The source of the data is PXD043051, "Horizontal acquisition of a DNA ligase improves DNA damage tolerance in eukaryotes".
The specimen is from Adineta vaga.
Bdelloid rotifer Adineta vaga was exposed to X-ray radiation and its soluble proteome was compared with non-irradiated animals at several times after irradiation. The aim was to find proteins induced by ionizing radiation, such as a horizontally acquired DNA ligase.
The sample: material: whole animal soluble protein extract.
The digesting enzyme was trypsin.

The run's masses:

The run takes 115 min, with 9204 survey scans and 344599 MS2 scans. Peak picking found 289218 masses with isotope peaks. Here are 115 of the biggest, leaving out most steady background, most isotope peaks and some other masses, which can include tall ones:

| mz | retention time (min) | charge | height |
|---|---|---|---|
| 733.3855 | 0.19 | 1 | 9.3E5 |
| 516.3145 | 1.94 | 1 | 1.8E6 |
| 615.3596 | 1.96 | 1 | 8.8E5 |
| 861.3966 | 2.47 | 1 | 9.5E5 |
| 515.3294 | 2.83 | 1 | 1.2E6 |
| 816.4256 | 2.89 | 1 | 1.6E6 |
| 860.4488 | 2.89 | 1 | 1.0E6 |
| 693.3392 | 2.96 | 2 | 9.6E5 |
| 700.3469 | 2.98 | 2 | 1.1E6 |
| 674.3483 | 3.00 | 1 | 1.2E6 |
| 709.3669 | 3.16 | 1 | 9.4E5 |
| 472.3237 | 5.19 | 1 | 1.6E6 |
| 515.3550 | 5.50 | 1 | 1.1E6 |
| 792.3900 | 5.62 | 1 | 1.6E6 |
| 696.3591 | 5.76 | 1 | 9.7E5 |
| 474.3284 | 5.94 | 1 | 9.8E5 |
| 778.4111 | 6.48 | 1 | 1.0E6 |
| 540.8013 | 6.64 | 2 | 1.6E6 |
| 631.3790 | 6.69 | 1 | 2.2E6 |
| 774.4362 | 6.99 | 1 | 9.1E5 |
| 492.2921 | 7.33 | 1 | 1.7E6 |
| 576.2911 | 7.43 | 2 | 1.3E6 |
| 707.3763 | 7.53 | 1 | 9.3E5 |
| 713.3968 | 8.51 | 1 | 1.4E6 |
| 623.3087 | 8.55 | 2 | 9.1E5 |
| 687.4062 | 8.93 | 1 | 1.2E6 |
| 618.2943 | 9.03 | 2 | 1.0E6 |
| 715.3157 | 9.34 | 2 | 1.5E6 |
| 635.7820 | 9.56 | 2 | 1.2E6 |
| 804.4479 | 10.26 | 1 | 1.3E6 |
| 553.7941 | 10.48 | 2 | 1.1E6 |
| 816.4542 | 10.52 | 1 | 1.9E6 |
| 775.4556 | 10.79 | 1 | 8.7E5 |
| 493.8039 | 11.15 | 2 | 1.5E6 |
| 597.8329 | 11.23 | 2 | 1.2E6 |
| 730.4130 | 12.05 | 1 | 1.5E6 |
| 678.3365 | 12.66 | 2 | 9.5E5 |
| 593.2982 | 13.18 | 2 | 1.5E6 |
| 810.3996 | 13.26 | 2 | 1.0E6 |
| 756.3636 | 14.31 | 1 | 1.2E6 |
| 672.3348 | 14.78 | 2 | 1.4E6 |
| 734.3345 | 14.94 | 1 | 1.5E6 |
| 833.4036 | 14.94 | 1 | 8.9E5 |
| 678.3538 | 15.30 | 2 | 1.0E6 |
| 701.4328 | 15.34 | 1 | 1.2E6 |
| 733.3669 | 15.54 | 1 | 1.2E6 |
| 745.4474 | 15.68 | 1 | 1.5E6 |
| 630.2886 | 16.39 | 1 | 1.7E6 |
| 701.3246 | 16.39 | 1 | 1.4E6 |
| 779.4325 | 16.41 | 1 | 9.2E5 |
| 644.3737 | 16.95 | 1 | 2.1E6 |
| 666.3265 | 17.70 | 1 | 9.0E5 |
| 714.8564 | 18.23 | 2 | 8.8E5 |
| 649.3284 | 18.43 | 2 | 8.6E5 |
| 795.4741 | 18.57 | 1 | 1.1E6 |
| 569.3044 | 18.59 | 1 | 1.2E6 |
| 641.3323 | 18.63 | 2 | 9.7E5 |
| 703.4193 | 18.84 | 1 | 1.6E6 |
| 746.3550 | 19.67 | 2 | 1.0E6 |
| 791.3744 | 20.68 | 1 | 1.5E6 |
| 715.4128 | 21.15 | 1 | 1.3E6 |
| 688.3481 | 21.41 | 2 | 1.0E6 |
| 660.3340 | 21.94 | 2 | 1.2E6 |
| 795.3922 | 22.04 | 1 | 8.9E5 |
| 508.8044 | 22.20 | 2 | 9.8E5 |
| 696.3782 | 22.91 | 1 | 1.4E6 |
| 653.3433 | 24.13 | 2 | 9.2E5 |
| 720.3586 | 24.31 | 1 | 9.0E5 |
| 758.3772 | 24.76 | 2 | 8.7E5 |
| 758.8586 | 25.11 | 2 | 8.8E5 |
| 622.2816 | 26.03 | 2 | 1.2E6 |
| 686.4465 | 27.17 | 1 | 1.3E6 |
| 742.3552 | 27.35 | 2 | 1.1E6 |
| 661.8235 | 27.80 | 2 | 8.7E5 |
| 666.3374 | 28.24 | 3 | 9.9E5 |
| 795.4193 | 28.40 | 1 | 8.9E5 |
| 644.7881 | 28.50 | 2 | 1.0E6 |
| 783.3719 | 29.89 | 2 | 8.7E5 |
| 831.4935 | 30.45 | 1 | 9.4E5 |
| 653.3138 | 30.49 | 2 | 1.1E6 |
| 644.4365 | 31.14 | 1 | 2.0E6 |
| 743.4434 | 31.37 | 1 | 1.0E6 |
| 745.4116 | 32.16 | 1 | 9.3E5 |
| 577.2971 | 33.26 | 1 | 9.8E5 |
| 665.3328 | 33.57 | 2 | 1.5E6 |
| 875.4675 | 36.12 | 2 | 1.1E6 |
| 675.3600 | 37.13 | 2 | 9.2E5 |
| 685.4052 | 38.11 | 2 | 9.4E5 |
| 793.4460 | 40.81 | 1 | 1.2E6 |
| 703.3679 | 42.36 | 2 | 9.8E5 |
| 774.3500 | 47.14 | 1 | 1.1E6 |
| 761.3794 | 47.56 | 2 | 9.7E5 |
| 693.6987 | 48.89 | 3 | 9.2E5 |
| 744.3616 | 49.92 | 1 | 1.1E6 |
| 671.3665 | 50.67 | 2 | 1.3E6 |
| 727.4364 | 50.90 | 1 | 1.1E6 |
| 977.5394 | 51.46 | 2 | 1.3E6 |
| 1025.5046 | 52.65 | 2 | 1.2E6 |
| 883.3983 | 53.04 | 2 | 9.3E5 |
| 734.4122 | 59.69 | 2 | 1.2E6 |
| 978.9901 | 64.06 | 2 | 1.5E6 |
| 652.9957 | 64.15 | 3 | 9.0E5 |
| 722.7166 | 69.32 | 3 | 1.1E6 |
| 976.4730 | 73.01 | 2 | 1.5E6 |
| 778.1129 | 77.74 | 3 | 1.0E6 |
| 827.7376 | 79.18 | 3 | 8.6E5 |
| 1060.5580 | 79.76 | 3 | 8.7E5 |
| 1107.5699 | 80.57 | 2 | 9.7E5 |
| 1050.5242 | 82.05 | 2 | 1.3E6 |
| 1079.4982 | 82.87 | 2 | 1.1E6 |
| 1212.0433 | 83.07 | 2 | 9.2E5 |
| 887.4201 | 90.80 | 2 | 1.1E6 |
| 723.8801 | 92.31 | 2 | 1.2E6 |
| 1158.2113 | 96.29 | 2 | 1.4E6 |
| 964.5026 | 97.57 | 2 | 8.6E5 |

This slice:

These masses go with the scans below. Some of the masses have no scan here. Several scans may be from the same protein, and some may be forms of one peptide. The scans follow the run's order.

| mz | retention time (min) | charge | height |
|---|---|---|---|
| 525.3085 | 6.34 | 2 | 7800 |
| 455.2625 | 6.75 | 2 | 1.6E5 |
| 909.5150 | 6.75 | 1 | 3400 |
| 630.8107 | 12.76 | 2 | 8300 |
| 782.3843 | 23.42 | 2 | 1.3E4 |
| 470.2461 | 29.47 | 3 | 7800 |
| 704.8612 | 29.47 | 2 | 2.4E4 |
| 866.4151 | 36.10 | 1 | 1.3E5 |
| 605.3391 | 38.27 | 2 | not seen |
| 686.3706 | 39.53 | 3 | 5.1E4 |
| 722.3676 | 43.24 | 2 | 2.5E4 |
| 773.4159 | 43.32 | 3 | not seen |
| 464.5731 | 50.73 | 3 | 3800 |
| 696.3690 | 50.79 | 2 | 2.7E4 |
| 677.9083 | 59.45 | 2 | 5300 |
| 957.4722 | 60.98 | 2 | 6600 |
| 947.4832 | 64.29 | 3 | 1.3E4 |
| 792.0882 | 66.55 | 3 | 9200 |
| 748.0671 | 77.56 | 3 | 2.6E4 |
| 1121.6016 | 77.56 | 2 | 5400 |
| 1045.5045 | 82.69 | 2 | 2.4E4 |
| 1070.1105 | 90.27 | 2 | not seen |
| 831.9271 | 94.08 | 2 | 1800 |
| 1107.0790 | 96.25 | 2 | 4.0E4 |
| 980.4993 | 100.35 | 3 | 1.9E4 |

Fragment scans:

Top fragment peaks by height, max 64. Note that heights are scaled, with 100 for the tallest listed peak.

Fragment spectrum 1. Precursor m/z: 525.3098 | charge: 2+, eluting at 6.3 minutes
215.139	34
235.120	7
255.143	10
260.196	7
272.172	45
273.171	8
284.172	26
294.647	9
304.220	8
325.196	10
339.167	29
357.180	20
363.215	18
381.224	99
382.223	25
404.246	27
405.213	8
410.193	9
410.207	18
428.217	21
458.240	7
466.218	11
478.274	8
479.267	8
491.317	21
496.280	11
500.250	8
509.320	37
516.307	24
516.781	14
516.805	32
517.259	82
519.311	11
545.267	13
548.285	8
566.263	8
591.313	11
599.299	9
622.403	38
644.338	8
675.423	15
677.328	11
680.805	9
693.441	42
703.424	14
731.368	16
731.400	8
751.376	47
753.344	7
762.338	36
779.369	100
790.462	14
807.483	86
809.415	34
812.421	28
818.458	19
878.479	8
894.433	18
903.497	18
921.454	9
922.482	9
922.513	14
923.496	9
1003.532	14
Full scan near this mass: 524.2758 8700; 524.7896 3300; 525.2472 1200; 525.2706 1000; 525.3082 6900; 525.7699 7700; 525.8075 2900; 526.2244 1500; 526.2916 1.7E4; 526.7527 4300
Proposed peptide: ELNALKPHK (0.99)
Protein: Cytoplasmic dynein 2 heavy chain 1 (XAT740_LOCUS18545, A0A814PFK8, Adineta ricciae)
Annotation:
a2: 215.139
internal PH: 235.120
y2: 284.172
b3-H2O: 339.167
b3: 357.180
y3-H2O: 363.215
y3: 381.224
y7++: 404.246
b4-H2O: 410.207
b4: 428.217
y4: 509.320
precursor-H2O++: 516.307
y5: 622.403
y6: 693.441
y7-NH3: 790.462
y7: 807.483
b8: 903.497

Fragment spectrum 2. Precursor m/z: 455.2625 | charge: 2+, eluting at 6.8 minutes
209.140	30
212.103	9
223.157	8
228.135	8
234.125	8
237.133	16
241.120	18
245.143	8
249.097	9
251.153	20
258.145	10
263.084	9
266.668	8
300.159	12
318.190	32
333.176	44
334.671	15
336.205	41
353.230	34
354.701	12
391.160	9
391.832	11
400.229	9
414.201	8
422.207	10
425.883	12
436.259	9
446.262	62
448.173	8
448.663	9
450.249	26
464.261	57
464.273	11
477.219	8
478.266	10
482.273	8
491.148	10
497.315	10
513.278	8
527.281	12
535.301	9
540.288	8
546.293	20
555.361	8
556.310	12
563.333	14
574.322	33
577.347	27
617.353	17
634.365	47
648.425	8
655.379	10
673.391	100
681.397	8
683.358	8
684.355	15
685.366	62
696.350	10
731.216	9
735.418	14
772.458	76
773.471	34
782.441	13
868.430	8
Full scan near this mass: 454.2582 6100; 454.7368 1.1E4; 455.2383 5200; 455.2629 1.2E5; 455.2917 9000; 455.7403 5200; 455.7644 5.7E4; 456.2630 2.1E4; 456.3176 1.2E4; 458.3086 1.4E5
Proposed peptide: HVVQIGEK (0.99)
Protein: Cytoplasmic dynein 2 heavy chain 1 (XAT740_LOCUS18545, A0A814PFK8, Adineta ricciae)
Annotation:
a2: 209.140
internal VQ: 228.135
b2: 237.133
y2-H2O: 258.145
b3-H2O: 318.190
y3: 333.176
b3: 336.205
y4: 446.262
b4: 464.261
y5-H2O: 556.310
y5: 574.322
b5: 577.347
b6: 634.365
y6-H2O: 655.379
y6: 673.391
y7: 772.458

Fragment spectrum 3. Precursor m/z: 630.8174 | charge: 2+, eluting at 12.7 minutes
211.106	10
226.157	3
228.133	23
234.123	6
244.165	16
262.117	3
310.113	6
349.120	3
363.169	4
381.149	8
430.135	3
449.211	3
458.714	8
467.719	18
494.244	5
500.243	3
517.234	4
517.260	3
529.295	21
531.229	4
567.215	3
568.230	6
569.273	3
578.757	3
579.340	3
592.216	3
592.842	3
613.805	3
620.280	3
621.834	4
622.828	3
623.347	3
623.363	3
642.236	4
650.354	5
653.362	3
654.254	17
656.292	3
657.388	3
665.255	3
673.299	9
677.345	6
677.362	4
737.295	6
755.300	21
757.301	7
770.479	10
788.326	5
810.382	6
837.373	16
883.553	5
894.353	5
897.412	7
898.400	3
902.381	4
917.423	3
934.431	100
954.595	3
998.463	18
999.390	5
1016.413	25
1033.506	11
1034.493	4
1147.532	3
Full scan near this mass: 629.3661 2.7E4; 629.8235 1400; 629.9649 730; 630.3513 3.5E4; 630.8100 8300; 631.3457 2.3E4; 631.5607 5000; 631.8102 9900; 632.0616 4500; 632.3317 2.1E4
Proposed peptide: LNVPC(cam)GTEKDK (0.95)
Protein: Cytoplasmic dynein 2 heavy chain 1 (XAT740_LOCUS18545, A0A814PFK8, Adineta ricciae)
Annotation:
b2-NH3: 211.106
b2: 228.133
y8-H2O++: 458.714
y8++: 467.719
b9++: 500.243
y9++: 517.260
internal PC(cam)GTEK: 673.299
y6: 677.345
y7: 837.373
y8: 934.431
y9: 1033.506
y10: 1147.532

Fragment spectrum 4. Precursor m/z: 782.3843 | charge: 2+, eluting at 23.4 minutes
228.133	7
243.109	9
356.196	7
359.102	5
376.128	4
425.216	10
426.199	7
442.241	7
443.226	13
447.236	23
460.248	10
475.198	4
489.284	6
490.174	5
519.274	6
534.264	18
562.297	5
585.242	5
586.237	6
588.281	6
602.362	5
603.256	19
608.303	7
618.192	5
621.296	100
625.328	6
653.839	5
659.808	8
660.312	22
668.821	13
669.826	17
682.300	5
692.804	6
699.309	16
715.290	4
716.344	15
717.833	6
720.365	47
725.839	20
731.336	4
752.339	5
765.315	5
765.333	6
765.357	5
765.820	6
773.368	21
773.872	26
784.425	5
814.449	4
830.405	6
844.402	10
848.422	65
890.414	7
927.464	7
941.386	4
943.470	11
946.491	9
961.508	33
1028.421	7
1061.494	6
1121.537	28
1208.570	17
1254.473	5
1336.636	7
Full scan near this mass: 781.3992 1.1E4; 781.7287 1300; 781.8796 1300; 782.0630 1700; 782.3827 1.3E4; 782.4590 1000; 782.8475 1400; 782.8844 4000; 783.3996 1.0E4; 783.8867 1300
Proposed peptide: LNQSC(cam)IQVSSTNGR (0.99)
Protein: Cytoplasmic dynein 2 heavy chain 1 (XAT740_LOCUS18545, A0A814PFK8, Adineta ricciae)
Annotation:
b2: 228.133
internal NQ: 243.109
b3: 356.196
internal QSC(cam): 376.128
b4-H2O: 425.216
b4-NH3: 426.199
b4: 443.226
y4: 447.236
internal NQSC(cam): 490.174
y5: 534.264
b5-H2O: 585.242
b5: 603.256
y6: 621.296
y12-H2O++: 659.808
y12-NH3++: 660.312
y12++: 668.821
b6-NH3: 699.309
b6: 716.344
y7: 720.365
y13++: 725.839
precursor-NH3++: 773.872
y8-H2O: 830.405
b7: 844.402
y8: 848.422
b8: 943.470
y9: 961.508
y10: 1121.537
y11: 1208.570
y12: 1336.636

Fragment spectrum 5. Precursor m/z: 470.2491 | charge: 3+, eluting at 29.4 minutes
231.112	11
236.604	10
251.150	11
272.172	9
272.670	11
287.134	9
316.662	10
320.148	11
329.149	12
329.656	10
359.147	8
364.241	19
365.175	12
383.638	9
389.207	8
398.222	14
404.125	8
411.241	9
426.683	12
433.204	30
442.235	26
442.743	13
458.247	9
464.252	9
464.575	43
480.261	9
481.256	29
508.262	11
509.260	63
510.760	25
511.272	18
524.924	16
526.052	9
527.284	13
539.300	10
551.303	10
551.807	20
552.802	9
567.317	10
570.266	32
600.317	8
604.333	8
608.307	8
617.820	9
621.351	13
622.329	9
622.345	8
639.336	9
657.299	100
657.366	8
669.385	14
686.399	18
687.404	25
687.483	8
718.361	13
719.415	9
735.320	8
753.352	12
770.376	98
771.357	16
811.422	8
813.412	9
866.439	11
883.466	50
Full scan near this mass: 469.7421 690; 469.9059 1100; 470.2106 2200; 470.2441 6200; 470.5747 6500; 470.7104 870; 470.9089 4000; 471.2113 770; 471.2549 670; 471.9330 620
Proposed peptide: QFIHLLSHEER (0.99)
Protein: Methyltransferase domain-containing protein (EDS130_LOCUS30958, A0A814HW22, Adineta ricciae)
Annotation:
internal IH: 251.150
y2-NH3: 287.134
y5-H2O++: 320.148
y5++: 329.149
internal FIH: 398.222
b7-H2O++: 411.241
y3: 433.204
y7++: 442.235
precursor-H2O+++: 464.252
precursor-NH3+++: 464.575
b8-NH3++: 480.261
b4-H2O: 508.262
b4-NH3: 509.260
y8++: 510.760
y9++: 567.317
y4: 570.266
b10++: 617.820
b5-H2O: 621.351
b5-NH3: 622.329
y5: 657.299
y6-NH3: 753.352
y6: 770.376
y7-NH3: 866.439
y7: 883.466

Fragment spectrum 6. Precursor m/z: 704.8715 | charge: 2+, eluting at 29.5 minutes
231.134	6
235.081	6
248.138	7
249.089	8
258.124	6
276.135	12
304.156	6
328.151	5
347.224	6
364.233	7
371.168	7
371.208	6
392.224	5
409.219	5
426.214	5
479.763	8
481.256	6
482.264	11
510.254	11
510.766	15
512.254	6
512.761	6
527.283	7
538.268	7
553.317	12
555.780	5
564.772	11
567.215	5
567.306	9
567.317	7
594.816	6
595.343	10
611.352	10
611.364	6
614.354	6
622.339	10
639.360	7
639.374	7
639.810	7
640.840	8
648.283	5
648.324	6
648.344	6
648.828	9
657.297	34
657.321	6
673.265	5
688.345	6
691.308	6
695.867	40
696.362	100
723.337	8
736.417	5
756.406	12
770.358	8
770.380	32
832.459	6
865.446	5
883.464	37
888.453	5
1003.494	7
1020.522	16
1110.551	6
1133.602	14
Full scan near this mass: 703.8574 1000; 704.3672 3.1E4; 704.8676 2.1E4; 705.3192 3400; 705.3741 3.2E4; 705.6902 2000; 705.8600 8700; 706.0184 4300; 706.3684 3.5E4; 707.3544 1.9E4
Same neutral mass as scan 5, at another charge and at about the same time. Recurring here: scan 5's y5, y6, y7, y8++ and y9++.
Proposed peptide: QFIHLLSHEER (0.99)
Protein: Methyltransferase domain-containing protein (EDS130_LOCUS30958, A0A814HW22, Adineta ricciae)
Annotation:
a2: 248.138
b2-H2O: 258.124
b2: 276.135
internal IHL: 364.233
b3-H2O: 371.208
b8-H2O++: 479.763
y8++: 510.766
y9++: 567.306
a5: 611.364
b5-NH3: 622.339
b5: 639.360
y10++: 640.840
y5: 657.297
precursor-H2O++: 695.867
precursor-NH3++: 696.362
y6: 770.380
y7-H2O: 865.446
y7: 883.464
y8-NH3: 1003.494
y8: 1020.522
y9: 1133.602

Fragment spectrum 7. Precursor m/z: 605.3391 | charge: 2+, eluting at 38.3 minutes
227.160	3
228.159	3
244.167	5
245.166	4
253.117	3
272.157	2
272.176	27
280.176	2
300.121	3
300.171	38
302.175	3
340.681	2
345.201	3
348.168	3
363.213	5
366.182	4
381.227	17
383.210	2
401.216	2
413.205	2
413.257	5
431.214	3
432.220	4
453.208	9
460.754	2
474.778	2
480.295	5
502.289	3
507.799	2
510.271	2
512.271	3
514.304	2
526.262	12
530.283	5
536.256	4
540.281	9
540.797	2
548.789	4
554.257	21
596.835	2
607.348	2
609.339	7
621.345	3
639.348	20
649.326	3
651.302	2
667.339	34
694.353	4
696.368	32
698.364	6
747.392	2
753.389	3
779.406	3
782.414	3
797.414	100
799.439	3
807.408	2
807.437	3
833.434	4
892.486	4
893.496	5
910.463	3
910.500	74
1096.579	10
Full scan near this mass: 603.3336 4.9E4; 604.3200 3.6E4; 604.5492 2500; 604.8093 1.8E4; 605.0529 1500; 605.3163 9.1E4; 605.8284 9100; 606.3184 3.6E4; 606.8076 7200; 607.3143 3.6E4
Proposed peptide: LWLTSEVHPK (0.99)
Protein: Cytoplasmic dynein 2 heavy chain 1 (XAT740_LOCUS18545, A0A814PFK8, Adineta ricciae)
Annotation:
y2: 244.167
a2: 272.176
b2: 300.171
y3-H2O: 363.213
y3: 381.227
b3: 413.257
internal LTSE: 431.214
internal SEVH: 453.208
y4: 480.295
b4: 514.304
y9-NH3++: 540.281
y9++: 548.789
y5: 609.339
y6: 696.368
y7-H2O: 779.406
y7: 797.414
y8-H2O: 892.486
y8: 910.500
y9: 1096.579

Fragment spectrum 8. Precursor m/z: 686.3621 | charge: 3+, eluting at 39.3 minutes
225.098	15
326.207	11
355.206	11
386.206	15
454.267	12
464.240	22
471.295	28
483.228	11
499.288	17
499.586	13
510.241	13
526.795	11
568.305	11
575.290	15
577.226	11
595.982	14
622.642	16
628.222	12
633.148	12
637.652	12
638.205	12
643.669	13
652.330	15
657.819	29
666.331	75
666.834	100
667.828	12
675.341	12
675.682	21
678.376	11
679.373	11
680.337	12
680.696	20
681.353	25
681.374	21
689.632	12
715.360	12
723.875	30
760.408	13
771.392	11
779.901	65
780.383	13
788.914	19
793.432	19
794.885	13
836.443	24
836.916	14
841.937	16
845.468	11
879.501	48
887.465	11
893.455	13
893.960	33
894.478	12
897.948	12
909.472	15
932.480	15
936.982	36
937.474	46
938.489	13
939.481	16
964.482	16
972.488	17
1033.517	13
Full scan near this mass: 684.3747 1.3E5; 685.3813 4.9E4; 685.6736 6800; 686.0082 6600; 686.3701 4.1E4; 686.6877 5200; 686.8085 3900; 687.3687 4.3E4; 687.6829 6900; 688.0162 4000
Proposed peptide: LASNINLPNSTELHDYKK (0.90)
Protein: Cytoplasmic dynein 2 heavy chain 1 (XAT740_LOCUS18545, A0A814PFK8, Adineta ricciae)
Annotation:
b4: 386.206
a5: 471.295
b5: 499.288
y11-NH3++: 657.819
y11++: 666.331
y11++ isotope: 666.834
precursor-NH3+++: 680.696
y13-NH3++: 771.392
y13++: 779.901
y14++: 836.443
y15++: 893.455
y7: 932.480
y16++: 936.982
y17++: 972.488
y8: 1033.517

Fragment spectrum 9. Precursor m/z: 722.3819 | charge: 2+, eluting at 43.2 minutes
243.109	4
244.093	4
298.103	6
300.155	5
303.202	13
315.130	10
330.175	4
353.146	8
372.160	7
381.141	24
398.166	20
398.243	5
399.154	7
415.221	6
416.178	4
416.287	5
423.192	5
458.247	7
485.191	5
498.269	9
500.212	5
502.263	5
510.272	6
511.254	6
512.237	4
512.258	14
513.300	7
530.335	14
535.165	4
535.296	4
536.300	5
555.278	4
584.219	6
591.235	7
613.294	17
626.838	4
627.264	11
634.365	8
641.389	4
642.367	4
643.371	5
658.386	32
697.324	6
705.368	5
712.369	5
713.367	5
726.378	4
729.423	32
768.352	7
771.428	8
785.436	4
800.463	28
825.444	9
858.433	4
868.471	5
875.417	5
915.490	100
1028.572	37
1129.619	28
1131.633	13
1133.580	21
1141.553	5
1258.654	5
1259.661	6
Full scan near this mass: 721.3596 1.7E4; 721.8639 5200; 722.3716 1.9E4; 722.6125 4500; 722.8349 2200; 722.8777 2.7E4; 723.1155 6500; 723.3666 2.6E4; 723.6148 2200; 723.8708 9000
Proposed peptide: ANETIDAAQNLVGK (0.99)
Protein: Cytoplasmic dynein 2 heavy chain 1 (XAT740_LOCUS18545, A0A814PFK8, Adineta ricciae)
Annotation:
internal QN: 243.109
internal NE: 244.093
b3-NH3: 298.103
internal IDA: 300.155
y3: 303.202
b3: 315.130
b4-H2O: 398.166
b4-NH3: 399.154
b4: 416.178
y4: 416.287
y9++: 458.247
b5-H2O: 511.254
b5-NH3: 512.237
y5-NH3: 513.300
y5: 530.335
b6-NH3: 627.264
y6: 658.386
b7-H2O: 697.324
precursor-H2O++: 713.367
y7: 729.423
b8-H2O: 768.352
y8: 800.463
y9: 915.490
y10: 1028.572
y11: 1129.619
b11: 1141.553
y12: 1258.654
y12 isotope: 1259.661

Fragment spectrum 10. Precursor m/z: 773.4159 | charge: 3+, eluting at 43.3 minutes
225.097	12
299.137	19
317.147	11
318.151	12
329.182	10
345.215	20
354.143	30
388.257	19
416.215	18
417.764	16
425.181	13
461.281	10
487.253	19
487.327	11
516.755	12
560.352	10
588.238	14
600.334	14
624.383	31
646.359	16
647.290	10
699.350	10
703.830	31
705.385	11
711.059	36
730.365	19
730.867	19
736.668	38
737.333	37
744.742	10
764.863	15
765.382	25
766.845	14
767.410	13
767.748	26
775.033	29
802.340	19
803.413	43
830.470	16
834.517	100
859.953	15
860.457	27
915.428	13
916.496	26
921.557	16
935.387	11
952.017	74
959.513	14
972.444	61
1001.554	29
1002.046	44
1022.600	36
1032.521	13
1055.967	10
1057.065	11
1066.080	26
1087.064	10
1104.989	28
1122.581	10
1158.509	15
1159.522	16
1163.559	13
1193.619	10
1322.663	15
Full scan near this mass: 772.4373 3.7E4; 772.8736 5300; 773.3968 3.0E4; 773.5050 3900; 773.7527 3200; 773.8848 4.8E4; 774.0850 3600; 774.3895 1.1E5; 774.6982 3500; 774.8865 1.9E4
Proposed peptide: STQVAILHC(cam)SAQTSPIHVIQK (0.99)
Protein: Cytoplasmic dynein 2 heavy chain 1 (XAT740_LOCUS18545, A0A814PFK8, Adineta ricciae)
Annotation:
b3-H2O: 299.137
b3: 317.147
internal TQV: 329.182
y3: 388.257
b4: 416.215
y7++: 417.764
y8++: 461.281
b5: 487.253
y4: 487.327
b6: 600.334
y5: 624.383
y12-NH3++: 646.359
b13++: 699.350
precursor-H2O+++: 767.410
precursor-NH3+++: 767.748
y14++: 803.413
y7: 834.517
y15++: 859.953
y15++ isotope: 860.457
y16++: 916.496
y8: 921.557
y17++: 952.017
y18++: 1001.554
y9: 1022.600
y19-NH3++: 1057.065

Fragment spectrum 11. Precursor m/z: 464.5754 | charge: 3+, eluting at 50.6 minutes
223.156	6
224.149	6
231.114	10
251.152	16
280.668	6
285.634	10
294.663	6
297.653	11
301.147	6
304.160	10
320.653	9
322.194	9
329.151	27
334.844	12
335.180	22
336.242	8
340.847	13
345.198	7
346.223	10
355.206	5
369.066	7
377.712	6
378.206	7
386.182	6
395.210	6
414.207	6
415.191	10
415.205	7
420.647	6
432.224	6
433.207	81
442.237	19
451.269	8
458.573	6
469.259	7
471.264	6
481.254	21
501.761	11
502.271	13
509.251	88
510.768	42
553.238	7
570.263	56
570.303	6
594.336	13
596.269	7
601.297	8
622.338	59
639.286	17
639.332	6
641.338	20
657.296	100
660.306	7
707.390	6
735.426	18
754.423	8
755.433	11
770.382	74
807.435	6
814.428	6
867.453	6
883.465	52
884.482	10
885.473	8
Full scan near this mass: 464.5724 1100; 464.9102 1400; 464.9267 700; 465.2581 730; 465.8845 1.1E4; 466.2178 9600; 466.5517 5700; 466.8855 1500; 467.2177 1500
Against scan 5, the neutral mass is about 17.02 Da lighter. Shared peaks include scan 5's y3, y4, y5, y5++, y6, y7, y7++ and y8++.
Proposed peptide: (pyro)-QFIHLLSHEER (0.99)
Protein: Methyltransferase domain-containing protein (EDS130_LOCUS30958, A0A814HW22, Adineta ricciae)
Annotation:
internal IH-CO: 223.156
a2: 231.114
internal IH: 251.152
y4++: 285.634
y2: 304.160
y5++: 329.151
y8+++: 340.847
y3-H2O: 415.191
y3: 433.207
y7++: 442.237
internal HLLS: 451.269
precursor-H2O+++: 458.573
a4: 481.254
y8-H2O++: 501.761
b4: 509.251
y8++: 510.768
y4-NH3: 553.238
y4: 570.263
b5: 622.338
y5-H2O: 639.286
y5: 657.296
b6: 735.426
y6: 770.382
y7: 883.465

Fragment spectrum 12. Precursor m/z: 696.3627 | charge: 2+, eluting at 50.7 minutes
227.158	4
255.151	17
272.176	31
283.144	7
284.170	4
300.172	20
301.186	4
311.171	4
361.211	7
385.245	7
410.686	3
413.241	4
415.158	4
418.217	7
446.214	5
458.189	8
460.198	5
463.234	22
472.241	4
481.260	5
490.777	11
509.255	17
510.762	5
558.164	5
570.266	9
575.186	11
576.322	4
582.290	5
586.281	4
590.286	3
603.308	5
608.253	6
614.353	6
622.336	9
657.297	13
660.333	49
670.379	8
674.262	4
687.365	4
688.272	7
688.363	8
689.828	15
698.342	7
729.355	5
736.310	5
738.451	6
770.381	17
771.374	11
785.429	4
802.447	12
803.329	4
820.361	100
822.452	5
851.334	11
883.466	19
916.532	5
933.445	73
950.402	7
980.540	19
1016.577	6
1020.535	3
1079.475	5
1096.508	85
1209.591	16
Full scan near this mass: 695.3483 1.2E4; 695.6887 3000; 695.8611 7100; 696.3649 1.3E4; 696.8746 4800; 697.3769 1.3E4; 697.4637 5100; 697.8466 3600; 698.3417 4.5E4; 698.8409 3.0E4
Same neutral mass as scan 11, in a different charge state and at about the same time. Recurring here: scan 11's b4, b5, y4, y5, y6, y7 and y8++.
Proposed peptide: (pyro)-QFIHLLSHEER (0.90)
Protein: Methyltransferase domain-containing protein (EDS130_LOCUS30958, A0A814HW22, Adineta ricciae)
Annotation:
a4: 481.260
b4: 509.255
y8++: 510.762
y4: 570.266
b5: 622.336
y5: 657.297
y6: 770.381
b7: 822.452
y7: 883.466
y8: 1020.535

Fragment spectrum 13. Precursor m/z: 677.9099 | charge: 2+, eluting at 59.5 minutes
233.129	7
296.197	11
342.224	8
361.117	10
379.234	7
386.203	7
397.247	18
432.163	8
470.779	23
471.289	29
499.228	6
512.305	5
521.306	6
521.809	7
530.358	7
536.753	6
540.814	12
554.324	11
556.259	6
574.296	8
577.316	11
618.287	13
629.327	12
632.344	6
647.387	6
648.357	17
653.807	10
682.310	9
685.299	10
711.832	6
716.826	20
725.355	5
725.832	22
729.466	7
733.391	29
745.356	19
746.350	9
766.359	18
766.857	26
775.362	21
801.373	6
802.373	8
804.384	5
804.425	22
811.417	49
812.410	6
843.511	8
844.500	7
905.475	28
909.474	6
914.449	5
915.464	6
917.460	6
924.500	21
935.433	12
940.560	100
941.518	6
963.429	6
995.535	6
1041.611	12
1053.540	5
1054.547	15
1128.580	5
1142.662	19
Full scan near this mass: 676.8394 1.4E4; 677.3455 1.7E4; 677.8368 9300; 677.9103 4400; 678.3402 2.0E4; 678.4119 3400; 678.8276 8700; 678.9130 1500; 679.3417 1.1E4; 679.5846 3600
Proposed peptide: VLTTPGGSLLLAGR (0.90)
Protein: Cytoplasmic dynein 2 heavy chain 1 (XAT740_LOCUS18545, A0A814PFK8, Adineta ricciae)
Annotation:
b3-H2O: 296.197
b4-H2O: 397.247
y10++: 470.779
b5: 512.305
y11++: 521.306
y11++ isotope: 521.809
y7: 729.466
y9: 843.511
y10: 940.560
y11: 1041.611
y12: 1142.662
Likely interfering peptide: MDNALYAISMAR [z=2] - b3 361.117, y5 577.316, y6 648.357, y7 811.417, y8 924.500, y9 995.535

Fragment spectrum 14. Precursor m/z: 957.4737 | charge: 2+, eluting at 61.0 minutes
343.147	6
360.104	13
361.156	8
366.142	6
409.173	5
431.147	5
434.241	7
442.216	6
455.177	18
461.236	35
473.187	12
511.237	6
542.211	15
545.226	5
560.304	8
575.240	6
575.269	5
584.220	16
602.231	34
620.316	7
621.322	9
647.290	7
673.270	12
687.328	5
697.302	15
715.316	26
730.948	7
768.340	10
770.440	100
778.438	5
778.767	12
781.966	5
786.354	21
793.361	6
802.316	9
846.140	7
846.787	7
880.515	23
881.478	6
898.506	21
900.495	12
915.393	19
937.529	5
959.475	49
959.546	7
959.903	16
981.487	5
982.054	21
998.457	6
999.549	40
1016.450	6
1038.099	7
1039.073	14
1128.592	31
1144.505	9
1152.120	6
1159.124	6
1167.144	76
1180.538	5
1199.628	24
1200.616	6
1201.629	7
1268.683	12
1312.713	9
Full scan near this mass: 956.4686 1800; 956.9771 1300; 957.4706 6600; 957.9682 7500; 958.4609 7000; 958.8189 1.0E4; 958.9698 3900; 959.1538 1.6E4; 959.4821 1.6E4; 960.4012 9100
Proposed peptide: EIDDELAETQPLVDQAK (0.99)
Protein: Cytoplasmic dynein 2 heavy chain 1 (XAT740_LOCUS18545, A0A814PFK8, Adineta ricciae) (or a close relative)
Annotation:
internal DDE: 360.104
b4-H2O: 455.177
y4: 461.236
b4: 473.187
y5: 560.304
b5-H2O: 584.220
b5: 602.231
b6-H2O: 697.302
b6: 715.316
b7-H2O: 768.340
y7: 770.440
b7: 786.354
y8-NH3: 881.478
y8: 898.506
b8: 915.393
y9: 999.549
b9: 1016.450
y10: 1128.592
b10: 1144.505
y11: 1199.628
y12: 1312.713

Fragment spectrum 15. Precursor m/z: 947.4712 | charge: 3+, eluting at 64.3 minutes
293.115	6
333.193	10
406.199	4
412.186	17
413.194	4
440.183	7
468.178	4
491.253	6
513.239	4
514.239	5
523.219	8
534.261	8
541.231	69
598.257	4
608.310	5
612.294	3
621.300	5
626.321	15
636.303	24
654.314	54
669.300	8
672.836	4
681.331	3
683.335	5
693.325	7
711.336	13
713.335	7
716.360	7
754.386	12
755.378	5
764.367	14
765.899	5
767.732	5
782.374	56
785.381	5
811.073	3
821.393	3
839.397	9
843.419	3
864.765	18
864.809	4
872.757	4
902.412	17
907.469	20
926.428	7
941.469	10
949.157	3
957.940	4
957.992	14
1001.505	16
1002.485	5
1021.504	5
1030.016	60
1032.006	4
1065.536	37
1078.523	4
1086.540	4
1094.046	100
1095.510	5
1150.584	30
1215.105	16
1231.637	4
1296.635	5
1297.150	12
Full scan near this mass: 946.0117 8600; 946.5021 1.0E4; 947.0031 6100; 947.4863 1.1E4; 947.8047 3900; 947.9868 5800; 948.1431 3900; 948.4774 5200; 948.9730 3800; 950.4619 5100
Proposed peptide: TFYELGAGSIPSVISNVTKAHYGDWK (0.90)
Protein: Sec16 Sec23-binding domain-containing protein (IZO911_LOCUS232, A0A813LZI8, Adineta steineri)
Annotation:
y2: 333.193
b3: 412.186
b4-H2O: 523.219
b4: 541.231
b5-H2O: 636.303
b5: 654.314
a6: 683.335
b6-H2O: 693.325
b6: 711.336
b7-H2O: 764.367
b7: 782.374
b8-H2O: 821.393
b8: 839.397
y24+++: 864.765
b9: 926.428
precursor-H2O+++: 941.469
y17++: 957.992
y18++: 1001.505
b10-H2O: 1021.504
y19++: 1030.016
y20++: 1065.536
y21++: 1094.046
y22++: 1150.584
y23++: 1215.105
y24++: 1296.635

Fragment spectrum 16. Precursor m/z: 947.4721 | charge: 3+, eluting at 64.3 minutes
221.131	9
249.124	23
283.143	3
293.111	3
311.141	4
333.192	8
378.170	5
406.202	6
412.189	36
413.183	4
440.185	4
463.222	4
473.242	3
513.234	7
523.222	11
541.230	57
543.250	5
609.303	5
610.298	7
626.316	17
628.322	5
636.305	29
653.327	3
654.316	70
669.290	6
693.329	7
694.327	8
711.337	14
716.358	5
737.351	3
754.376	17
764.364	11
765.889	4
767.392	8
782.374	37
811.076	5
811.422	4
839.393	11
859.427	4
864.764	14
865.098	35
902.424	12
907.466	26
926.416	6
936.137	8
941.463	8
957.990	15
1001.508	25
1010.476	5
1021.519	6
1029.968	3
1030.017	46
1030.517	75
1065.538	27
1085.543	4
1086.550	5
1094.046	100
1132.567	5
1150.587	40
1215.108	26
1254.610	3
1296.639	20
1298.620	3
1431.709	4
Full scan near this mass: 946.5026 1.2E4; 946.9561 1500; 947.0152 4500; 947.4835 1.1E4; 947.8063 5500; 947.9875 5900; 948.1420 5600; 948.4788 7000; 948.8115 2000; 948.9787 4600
Same precursor as scan 15 and at about the same time. Recurring here: that scan's y18++, y19++, y20++, y21++, y22++, y23++, y24++ and y24+++.
Proposed peptide: TFYELGAGSIPSVISNVTKAHYGDWK (0.90)
Protein: Sec16 Sec23-binding domain-containing protein (IZO911_LOCUS232, A0A813LZI8, Adineta steineri)
Annotation:
a2: 221.131
b2: 249.124
internal YE: 293.111
y2: 333.192
b3: 412.189
b4-H2O: 523.222
b4: 541.230
a5: 626.316
b5-H2O: 636.305
b5: 654.316
b6-H2O: 693.329
y12-H2O++: 694.327
b6: 711.337
b7-H2O: 764.364
b7: 782.374
b8: 839.393
y24+++: 864.764
y24+++ isotope: 865.098
b9: 926.416
precursor-H2O+++: 941.463
y17++: 957.990
y18++: 1001.508
b10-H2O: 1021.519
y19++: 1030.017
y19++ isotope: 1030.517
y20++: 1065.538
y21-NH3++: 1085.543
y21++: 1094.046
y22++: 1150.587
y23++: 1215.108
b24++: 1254.610
y24++: 1296.639

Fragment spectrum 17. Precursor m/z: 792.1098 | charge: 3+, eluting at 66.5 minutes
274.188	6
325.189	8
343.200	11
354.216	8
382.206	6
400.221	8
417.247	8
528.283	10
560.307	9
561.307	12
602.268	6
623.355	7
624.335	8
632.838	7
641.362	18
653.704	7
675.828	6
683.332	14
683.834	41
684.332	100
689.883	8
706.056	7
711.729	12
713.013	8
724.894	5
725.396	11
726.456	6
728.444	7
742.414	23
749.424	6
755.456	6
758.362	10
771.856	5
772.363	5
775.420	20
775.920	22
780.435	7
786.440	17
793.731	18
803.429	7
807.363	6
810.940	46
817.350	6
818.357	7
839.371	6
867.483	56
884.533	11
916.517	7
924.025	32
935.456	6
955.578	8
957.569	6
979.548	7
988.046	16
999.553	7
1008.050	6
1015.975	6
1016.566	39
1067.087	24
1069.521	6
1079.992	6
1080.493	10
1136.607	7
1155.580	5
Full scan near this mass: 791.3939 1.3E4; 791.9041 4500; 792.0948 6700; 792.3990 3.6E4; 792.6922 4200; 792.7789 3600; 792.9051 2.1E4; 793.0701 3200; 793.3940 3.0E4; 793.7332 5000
Proposed peptide: AGLTGQLLATAIQHEKPELEVR (0.99)
Protein: Cytoplasmic dynein 2 heavy chain 1 (XAT740_LOCUS18545, A0A814PFK8, Adineta ricciae)
Annotation:
y2: 274.188
b4-H2O: 325.189
b4: 343.200
b5-H2O: 382.206
b5: 400.221
b6: 528.283
b7-H2O: 623.355
b7-NH3: 624.335
y10++: 632.838
b7: 641.362
y19+++: 711.729
y12++: 724.894
y6-NH3: 725.396
y6: 742.414
y20+++: 749.424
y13++: 775.420
y13++ isotope: 775.920
precursor-NH3+++: 786.440
y14++: 810.940
y15++: 867.483
y16++: 924.025
b11-H2O: 979.548
y17++: 988.046
y8: 999.553
y18-NH3++: 1008.050
y18++: 1016.566
y19++: 1067.087
y9: 1136.607

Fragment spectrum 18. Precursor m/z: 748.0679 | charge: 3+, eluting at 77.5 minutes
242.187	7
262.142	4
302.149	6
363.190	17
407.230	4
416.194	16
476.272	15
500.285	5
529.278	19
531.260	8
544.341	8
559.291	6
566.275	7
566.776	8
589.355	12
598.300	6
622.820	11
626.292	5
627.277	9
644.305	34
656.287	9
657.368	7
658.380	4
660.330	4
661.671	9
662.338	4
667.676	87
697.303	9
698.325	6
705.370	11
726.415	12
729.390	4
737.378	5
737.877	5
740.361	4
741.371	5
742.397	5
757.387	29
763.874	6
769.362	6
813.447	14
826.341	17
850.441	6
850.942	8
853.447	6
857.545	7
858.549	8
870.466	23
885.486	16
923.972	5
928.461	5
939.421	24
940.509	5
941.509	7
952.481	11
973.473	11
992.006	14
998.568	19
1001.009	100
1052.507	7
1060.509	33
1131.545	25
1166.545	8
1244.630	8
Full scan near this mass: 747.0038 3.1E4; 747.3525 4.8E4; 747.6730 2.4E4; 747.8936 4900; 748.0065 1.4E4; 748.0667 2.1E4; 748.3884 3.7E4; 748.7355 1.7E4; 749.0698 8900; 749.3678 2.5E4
Proposed peptide: EDLHLFM(ox)KTILDVQPWLK (0.90)
Protein: amidase (IZO911_LOCUS8147, A0A819S0S4, Adineta steineri)
Annotation:
y2-H2O: 242.187
b9++: 566.275
b9++ isotope: 566.776
b10++: 622.820
precursor-NH3+++: 742.397
b14++: 850.441
b14++ isotope: 850.942
y7: 885.486
b16++: 992.006
y8: 998.568
b9: 1131.545
b10: 1244.630

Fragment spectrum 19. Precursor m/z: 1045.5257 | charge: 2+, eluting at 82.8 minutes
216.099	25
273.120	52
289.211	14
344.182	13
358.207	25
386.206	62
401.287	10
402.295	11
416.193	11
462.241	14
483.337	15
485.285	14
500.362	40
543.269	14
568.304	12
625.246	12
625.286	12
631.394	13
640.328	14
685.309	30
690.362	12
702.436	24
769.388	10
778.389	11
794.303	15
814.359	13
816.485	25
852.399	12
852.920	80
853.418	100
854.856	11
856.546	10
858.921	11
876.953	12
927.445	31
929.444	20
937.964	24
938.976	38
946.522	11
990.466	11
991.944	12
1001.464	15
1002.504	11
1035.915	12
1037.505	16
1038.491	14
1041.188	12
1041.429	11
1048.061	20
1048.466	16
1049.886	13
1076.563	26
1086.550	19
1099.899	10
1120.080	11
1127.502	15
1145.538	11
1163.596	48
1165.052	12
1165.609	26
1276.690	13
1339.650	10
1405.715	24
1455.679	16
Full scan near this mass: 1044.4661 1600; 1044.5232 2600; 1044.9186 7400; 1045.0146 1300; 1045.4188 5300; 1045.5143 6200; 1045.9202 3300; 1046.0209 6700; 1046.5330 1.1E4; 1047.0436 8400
Proposed peptide: SQGLPSDELSMENAMVILR (0.99)
Protein: Cytoplasmic dynein 2 heavy chain 1 (XAT740_LOCUS18545, A0A814PFK8, Adineta ricciae) (or a close relative)
Annotation:
b2: 216.099
b3: 273.120
a4: 358.207
b4: 386.206
y3: 401.287
y4-NH3: 483.337
y4: 500.362
y5: 631.394
b7: 685.309
y6: 702.436
b8: 814.359
y7: 816.485
y15++: 852.920
y15++ isotope: 853.418
b9: 927.445
y17-NH3++: 929.444
y17++: 937.964
y9: 1076.563
b11-H2O: 1127.502
y10: 1163.596
y11: 1276.690
y12: 1405.715

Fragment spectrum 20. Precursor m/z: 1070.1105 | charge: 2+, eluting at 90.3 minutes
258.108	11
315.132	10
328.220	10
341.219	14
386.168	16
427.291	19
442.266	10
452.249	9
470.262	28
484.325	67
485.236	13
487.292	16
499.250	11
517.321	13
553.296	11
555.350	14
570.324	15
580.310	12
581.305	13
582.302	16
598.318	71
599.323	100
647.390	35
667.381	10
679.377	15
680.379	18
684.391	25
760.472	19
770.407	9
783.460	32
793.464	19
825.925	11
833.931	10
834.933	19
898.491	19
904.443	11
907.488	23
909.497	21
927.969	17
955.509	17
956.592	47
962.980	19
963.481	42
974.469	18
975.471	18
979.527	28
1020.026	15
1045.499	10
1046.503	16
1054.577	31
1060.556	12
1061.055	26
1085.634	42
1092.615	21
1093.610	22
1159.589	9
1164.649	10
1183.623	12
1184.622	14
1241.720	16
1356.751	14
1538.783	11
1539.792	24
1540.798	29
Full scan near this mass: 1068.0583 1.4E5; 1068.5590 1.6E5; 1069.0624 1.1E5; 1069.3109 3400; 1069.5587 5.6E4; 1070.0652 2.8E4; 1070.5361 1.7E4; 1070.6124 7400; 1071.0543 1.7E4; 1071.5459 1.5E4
Proposed peptide: TLIVQEVDGVEPVLYPVLR (0.99)
Protein: Cytoplasmic dynein 2 heavy chain 1 (XAT740_LOCUS18545, A0A814PFK8, Adineta ricciae)
Annotation:
b3: 328.220
internal IVQ: 341.219
b4: 427.291
internal IVQE: 470.262
y4: 484.325
b5: 555.350
internal PVLYP: 570.324
y5: 647.390
b6: 684.391
y6: 760.472
b7: 783.460
b8: 898.491
b9: 955.509
y8: 956.592
b10: 1054.577
y9: 1085.634
b11: 1183.623
b11 isotope: 1184.622
y11: 1241.720
y12: 1356.751

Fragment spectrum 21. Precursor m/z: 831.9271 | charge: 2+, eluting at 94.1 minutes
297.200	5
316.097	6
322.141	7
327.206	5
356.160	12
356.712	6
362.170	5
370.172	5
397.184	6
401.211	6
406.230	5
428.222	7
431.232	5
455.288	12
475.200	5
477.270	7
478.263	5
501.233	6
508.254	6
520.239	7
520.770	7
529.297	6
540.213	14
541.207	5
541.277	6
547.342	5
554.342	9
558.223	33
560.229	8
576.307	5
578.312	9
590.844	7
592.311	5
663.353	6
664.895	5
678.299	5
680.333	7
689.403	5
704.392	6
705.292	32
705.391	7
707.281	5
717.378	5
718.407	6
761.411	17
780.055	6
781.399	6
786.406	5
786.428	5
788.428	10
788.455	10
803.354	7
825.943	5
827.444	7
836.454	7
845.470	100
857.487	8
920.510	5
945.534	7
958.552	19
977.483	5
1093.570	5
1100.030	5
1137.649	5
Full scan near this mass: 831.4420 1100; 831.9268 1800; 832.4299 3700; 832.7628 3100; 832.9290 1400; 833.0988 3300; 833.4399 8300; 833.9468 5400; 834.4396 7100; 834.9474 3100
Proposed peptide: (pyro)-QLMSDFIGPLTASTAK (0.99)
Protein: Sec16 Sec23-binding domain-containing protein (IZO911_LOCUS232, A0A813LZI8, Adineta steineri)
Annotation:
b3: 356.160
y4: 406.230
y5: 477.270
b5-H2O: 540.213
b5-NH3: 541.207
b5: 558.223
y6: 578.312
b6: 705.292
y8: 788.455
y9: 845.470
y10: 958.552

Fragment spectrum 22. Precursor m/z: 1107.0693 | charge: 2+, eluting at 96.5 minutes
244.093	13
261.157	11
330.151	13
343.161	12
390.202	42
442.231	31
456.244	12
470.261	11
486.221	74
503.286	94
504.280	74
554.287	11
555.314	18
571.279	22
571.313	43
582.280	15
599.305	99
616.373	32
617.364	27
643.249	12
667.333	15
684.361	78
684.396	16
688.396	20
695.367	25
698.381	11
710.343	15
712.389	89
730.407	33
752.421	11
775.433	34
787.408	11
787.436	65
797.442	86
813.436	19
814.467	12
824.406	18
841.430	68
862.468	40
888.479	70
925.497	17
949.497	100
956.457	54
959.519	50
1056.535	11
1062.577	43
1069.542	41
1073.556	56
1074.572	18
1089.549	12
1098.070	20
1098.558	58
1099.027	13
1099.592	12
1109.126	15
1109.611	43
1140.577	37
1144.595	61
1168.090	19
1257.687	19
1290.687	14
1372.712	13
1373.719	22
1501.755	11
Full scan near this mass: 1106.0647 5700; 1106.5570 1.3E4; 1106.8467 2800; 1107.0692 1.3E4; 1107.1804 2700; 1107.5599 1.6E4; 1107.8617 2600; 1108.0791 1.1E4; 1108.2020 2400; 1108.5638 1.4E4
Proposed peptide: LEDQLLEDLANATGNILENK (0.99)
Protein: Cytoplasmic dynein 2 heavy chain 1 (XAT740_LOCUS18545, A0A814PFK8, Adineta ricciae)
Annotation:
internal DQ: 244.093
y2: 261.157
y3: 390.202
internal DQLL: 470.261
b4: 486.221
y4: 503.286
a5: 571.313
b5-NH3: 582.280
b5: 599.305
y5: 616.373
a6: 684.396
b6-NH3: 695.367
b6: 712.389
y6: 730.407
y7: 787.436
a7: 813.436
b7-NH3: 824.406
b7: 841.430
y8: 888.479
b8: 956.457
y9: 959.519
y10-NH3: 1056.535
b9: 1069.542
y10: 1073.556
precursor-H2O++: 1098.070
precursor-NH3++: 1098.558
b10: 1140.577
y11: 1144.595
y12: 1257.687
y13: 1372.712
y14: 1501.755

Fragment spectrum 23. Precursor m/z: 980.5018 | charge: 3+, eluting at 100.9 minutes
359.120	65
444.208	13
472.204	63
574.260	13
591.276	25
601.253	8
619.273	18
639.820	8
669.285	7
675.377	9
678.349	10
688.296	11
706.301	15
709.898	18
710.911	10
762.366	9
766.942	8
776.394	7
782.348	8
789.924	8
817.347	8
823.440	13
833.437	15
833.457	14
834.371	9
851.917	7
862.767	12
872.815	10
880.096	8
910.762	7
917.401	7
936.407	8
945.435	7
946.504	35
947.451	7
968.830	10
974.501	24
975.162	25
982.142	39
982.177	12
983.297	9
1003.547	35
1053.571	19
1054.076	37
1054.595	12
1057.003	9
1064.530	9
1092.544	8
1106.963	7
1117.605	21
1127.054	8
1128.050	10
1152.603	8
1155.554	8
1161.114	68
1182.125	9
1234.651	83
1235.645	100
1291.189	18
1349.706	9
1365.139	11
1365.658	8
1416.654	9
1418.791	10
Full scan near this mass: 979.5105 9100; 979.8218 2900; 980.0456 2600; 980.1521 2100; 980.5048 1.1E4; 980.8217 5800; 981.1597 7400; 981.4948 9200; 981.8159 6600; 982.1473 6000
Proposed peptide: DQDIFSQTINLSDLFRPDTFLNALR (0.90)
Protein: Cytoplasmic dynein 2 heavy chain 1 (XAT740_LOCUS18545, A0A814PFK8, Adineta ricciae)
Annotation:
b3: 359.120
a4: 444.208
b4: 472.204
a5: 591.276
b5: 619.273
y11++: 675.377
b6-H2O: 688.296
b6: 706.301
b7-NH3: 817.347
b7: 834.371
b8-H2O: 917.401
y16++: 946.504
precursor-H2O+++: 974.501
y18++: 1053.571
y18++ isotope: 1054.076
y19++: 1117.605
y20-NH3++: 1152.603
y20++: 1161.114
y21++: 1234.651
y22++: 1291.189

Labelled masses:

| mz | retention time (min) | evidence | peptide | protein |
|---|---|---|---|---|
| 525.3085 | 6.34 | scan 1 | ELNALKPHK | Cytoplasmic dynein 2 heavy chain 1 (A0A814PFK8) |
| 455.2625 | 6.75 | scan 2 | HVVQIGEK | Cytoplasmic dynein 2 heavy chain 1 (A0A814PFK8) |
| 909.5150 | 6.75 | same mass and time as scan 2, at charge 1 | HVVQIGEK | Cytoplasmic dynein 2 heavy chain 1 (A0A814PFK8) |
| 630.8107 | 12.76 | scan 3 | LNVPC(cam)GTEKDK | Cytoplasmic dynein 2 heavy chain 1 (A0A814PFK8) |
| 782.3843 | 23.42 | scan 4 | LNQSC(cam)IQVSSTNGR | Cytoplasmic dynein 2 heavy chain 1 (A0A814PFK8) |
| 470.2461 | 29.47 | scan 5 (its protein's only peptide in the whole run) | QFIHLLSHEER | Methyltransferase domain-containing protein (A0A814HW22) (rests on one peptide) |
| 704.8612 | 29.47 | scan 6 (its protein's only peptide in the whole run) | QFIHLLSHEER | Methyltransferase domain-containing protein (A0A814HW22) (rests on one peptide) |
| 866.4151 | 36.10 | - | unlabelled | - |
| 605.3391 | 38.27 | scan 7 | LWLTSEVHPK | Cytoplasmic dynein 2 heavy chain 1 (A0A814PFK8) |
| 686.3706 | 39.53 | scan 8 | LASNINLPNSTELHDYKK | Cytoplasmic dynein 2 heavy chain 1 (A0A814PFK8) |
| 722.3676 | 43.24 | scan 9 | ANETIDAAQNLVGK | Cytoplasmic dynein 2 heavy chain 1 (A0A814PFK8) |
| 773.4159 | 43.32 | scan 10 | STQVAILHC(cam)SAQTSPIHVIQK | Cytoplasmic dynein 2 heavy chain 1 (A0A814PFK8) |
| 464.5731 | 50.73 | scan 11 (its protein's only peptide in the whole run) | (pyro)-QFIHLLSHEER | Methyltransferase domain-containing protein (A0A814HW22) (rests on one peptide) |
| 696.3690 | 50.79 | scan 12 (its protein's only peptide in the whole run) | (pyro)-QFIHLLSHEER | Methyltransferase domain-containing protein (A0A814HW22) (rests on one peptide) |
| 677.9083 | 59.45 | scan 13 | VLTTPGGSLLLAGR | Cytoplasmic dynein 2 heavy chain 1 (A0A814PFK8) |
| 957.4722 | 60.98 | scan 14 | EIDDELAETQPLVDQAK | Cytoplasmic dynein 2 heavy chain 1 (A0A814PFK8) (or a close relative) |
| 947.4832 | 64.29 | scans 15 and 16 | TFYELGAGSIPSVISNVTKAHYGDWK | Sec16 Sec23-binding domain-containing protein (A0A813LZI8) |
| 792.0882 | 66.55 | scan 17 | AGLTGQLLATAIQHEKPELEVR | Cytoplasmic dynein 2 heavy chain 1 (A0A814PFK8) |
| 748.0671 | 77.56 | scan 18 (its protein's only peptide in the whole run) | EDLHLFM(ox)KTILDVQPWLK | amidase (A0A819S0S4) (rests on one peptide) |
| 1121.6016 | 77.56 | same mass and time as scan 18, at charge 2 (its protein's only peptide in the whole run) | EDLHLFM(ox)KTILDVQPWLK | amidase (A0A819S0S4) (rests on one peptide) |
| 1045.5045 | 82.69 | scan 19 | SQGLPSDELSMENAMVILR | Cytoplasmic dynein 2 heavy chain 1 (A0A814PFK8) (or a close relative) |
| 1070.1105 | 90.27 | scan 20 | TLIVQEVDGVEPVLYPVLR | Cytoplasmic dynein 2 heavy chain 1 (A0A814PFK8) |
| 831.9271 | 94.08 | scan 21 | (pyro)-QLMSDFIGPLTASTAK | Sec16 Sec23-binding domain-containing protein (A0A813LZI8) |
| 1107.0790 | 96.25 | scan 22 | LEDQLLEDLANATGNILENK | Cytoplasmic dynein 2 heavy chain 1 (A0A814PFK8) |
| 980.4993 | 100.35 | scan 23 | DQDIFSQTINLSDLFRPDTFLNALR | Cytoplasmic dynein 2 heavy chain 1 (A0A814PFK8) |

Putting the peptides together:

- Scans 1, 2, 3, 4, 7, 8, 9, 10, 13, 14, 17, 19, 20, 22 and 23: 15 peptides of Cytoplasmic dynein 2 heavy chain 1 (XAT740_LOCUS18545, A0A814PFK8, Adineta ricciae). These scans cover residues 2355-2389, 2681-2694, 3007-3023, 3199-3212, 3290-3308, 3358-3376, 3386-3393, 3432-3453, 3471-3490, 3821-3829, 3833-3842, 3993-4010, 4189-4213 and 4313-4323 of its 4336 residues. 2 of the peptides could also come from a close relative.
- Scans 15, 16 and 21: 2 peptides of Sec16 Sec23-binding domain-containing protein (IZO911_LOCUS232, A0A813LZI8, Adineta steineri). These scans cover residues 470-485 and 624-649 of its 1475 residues.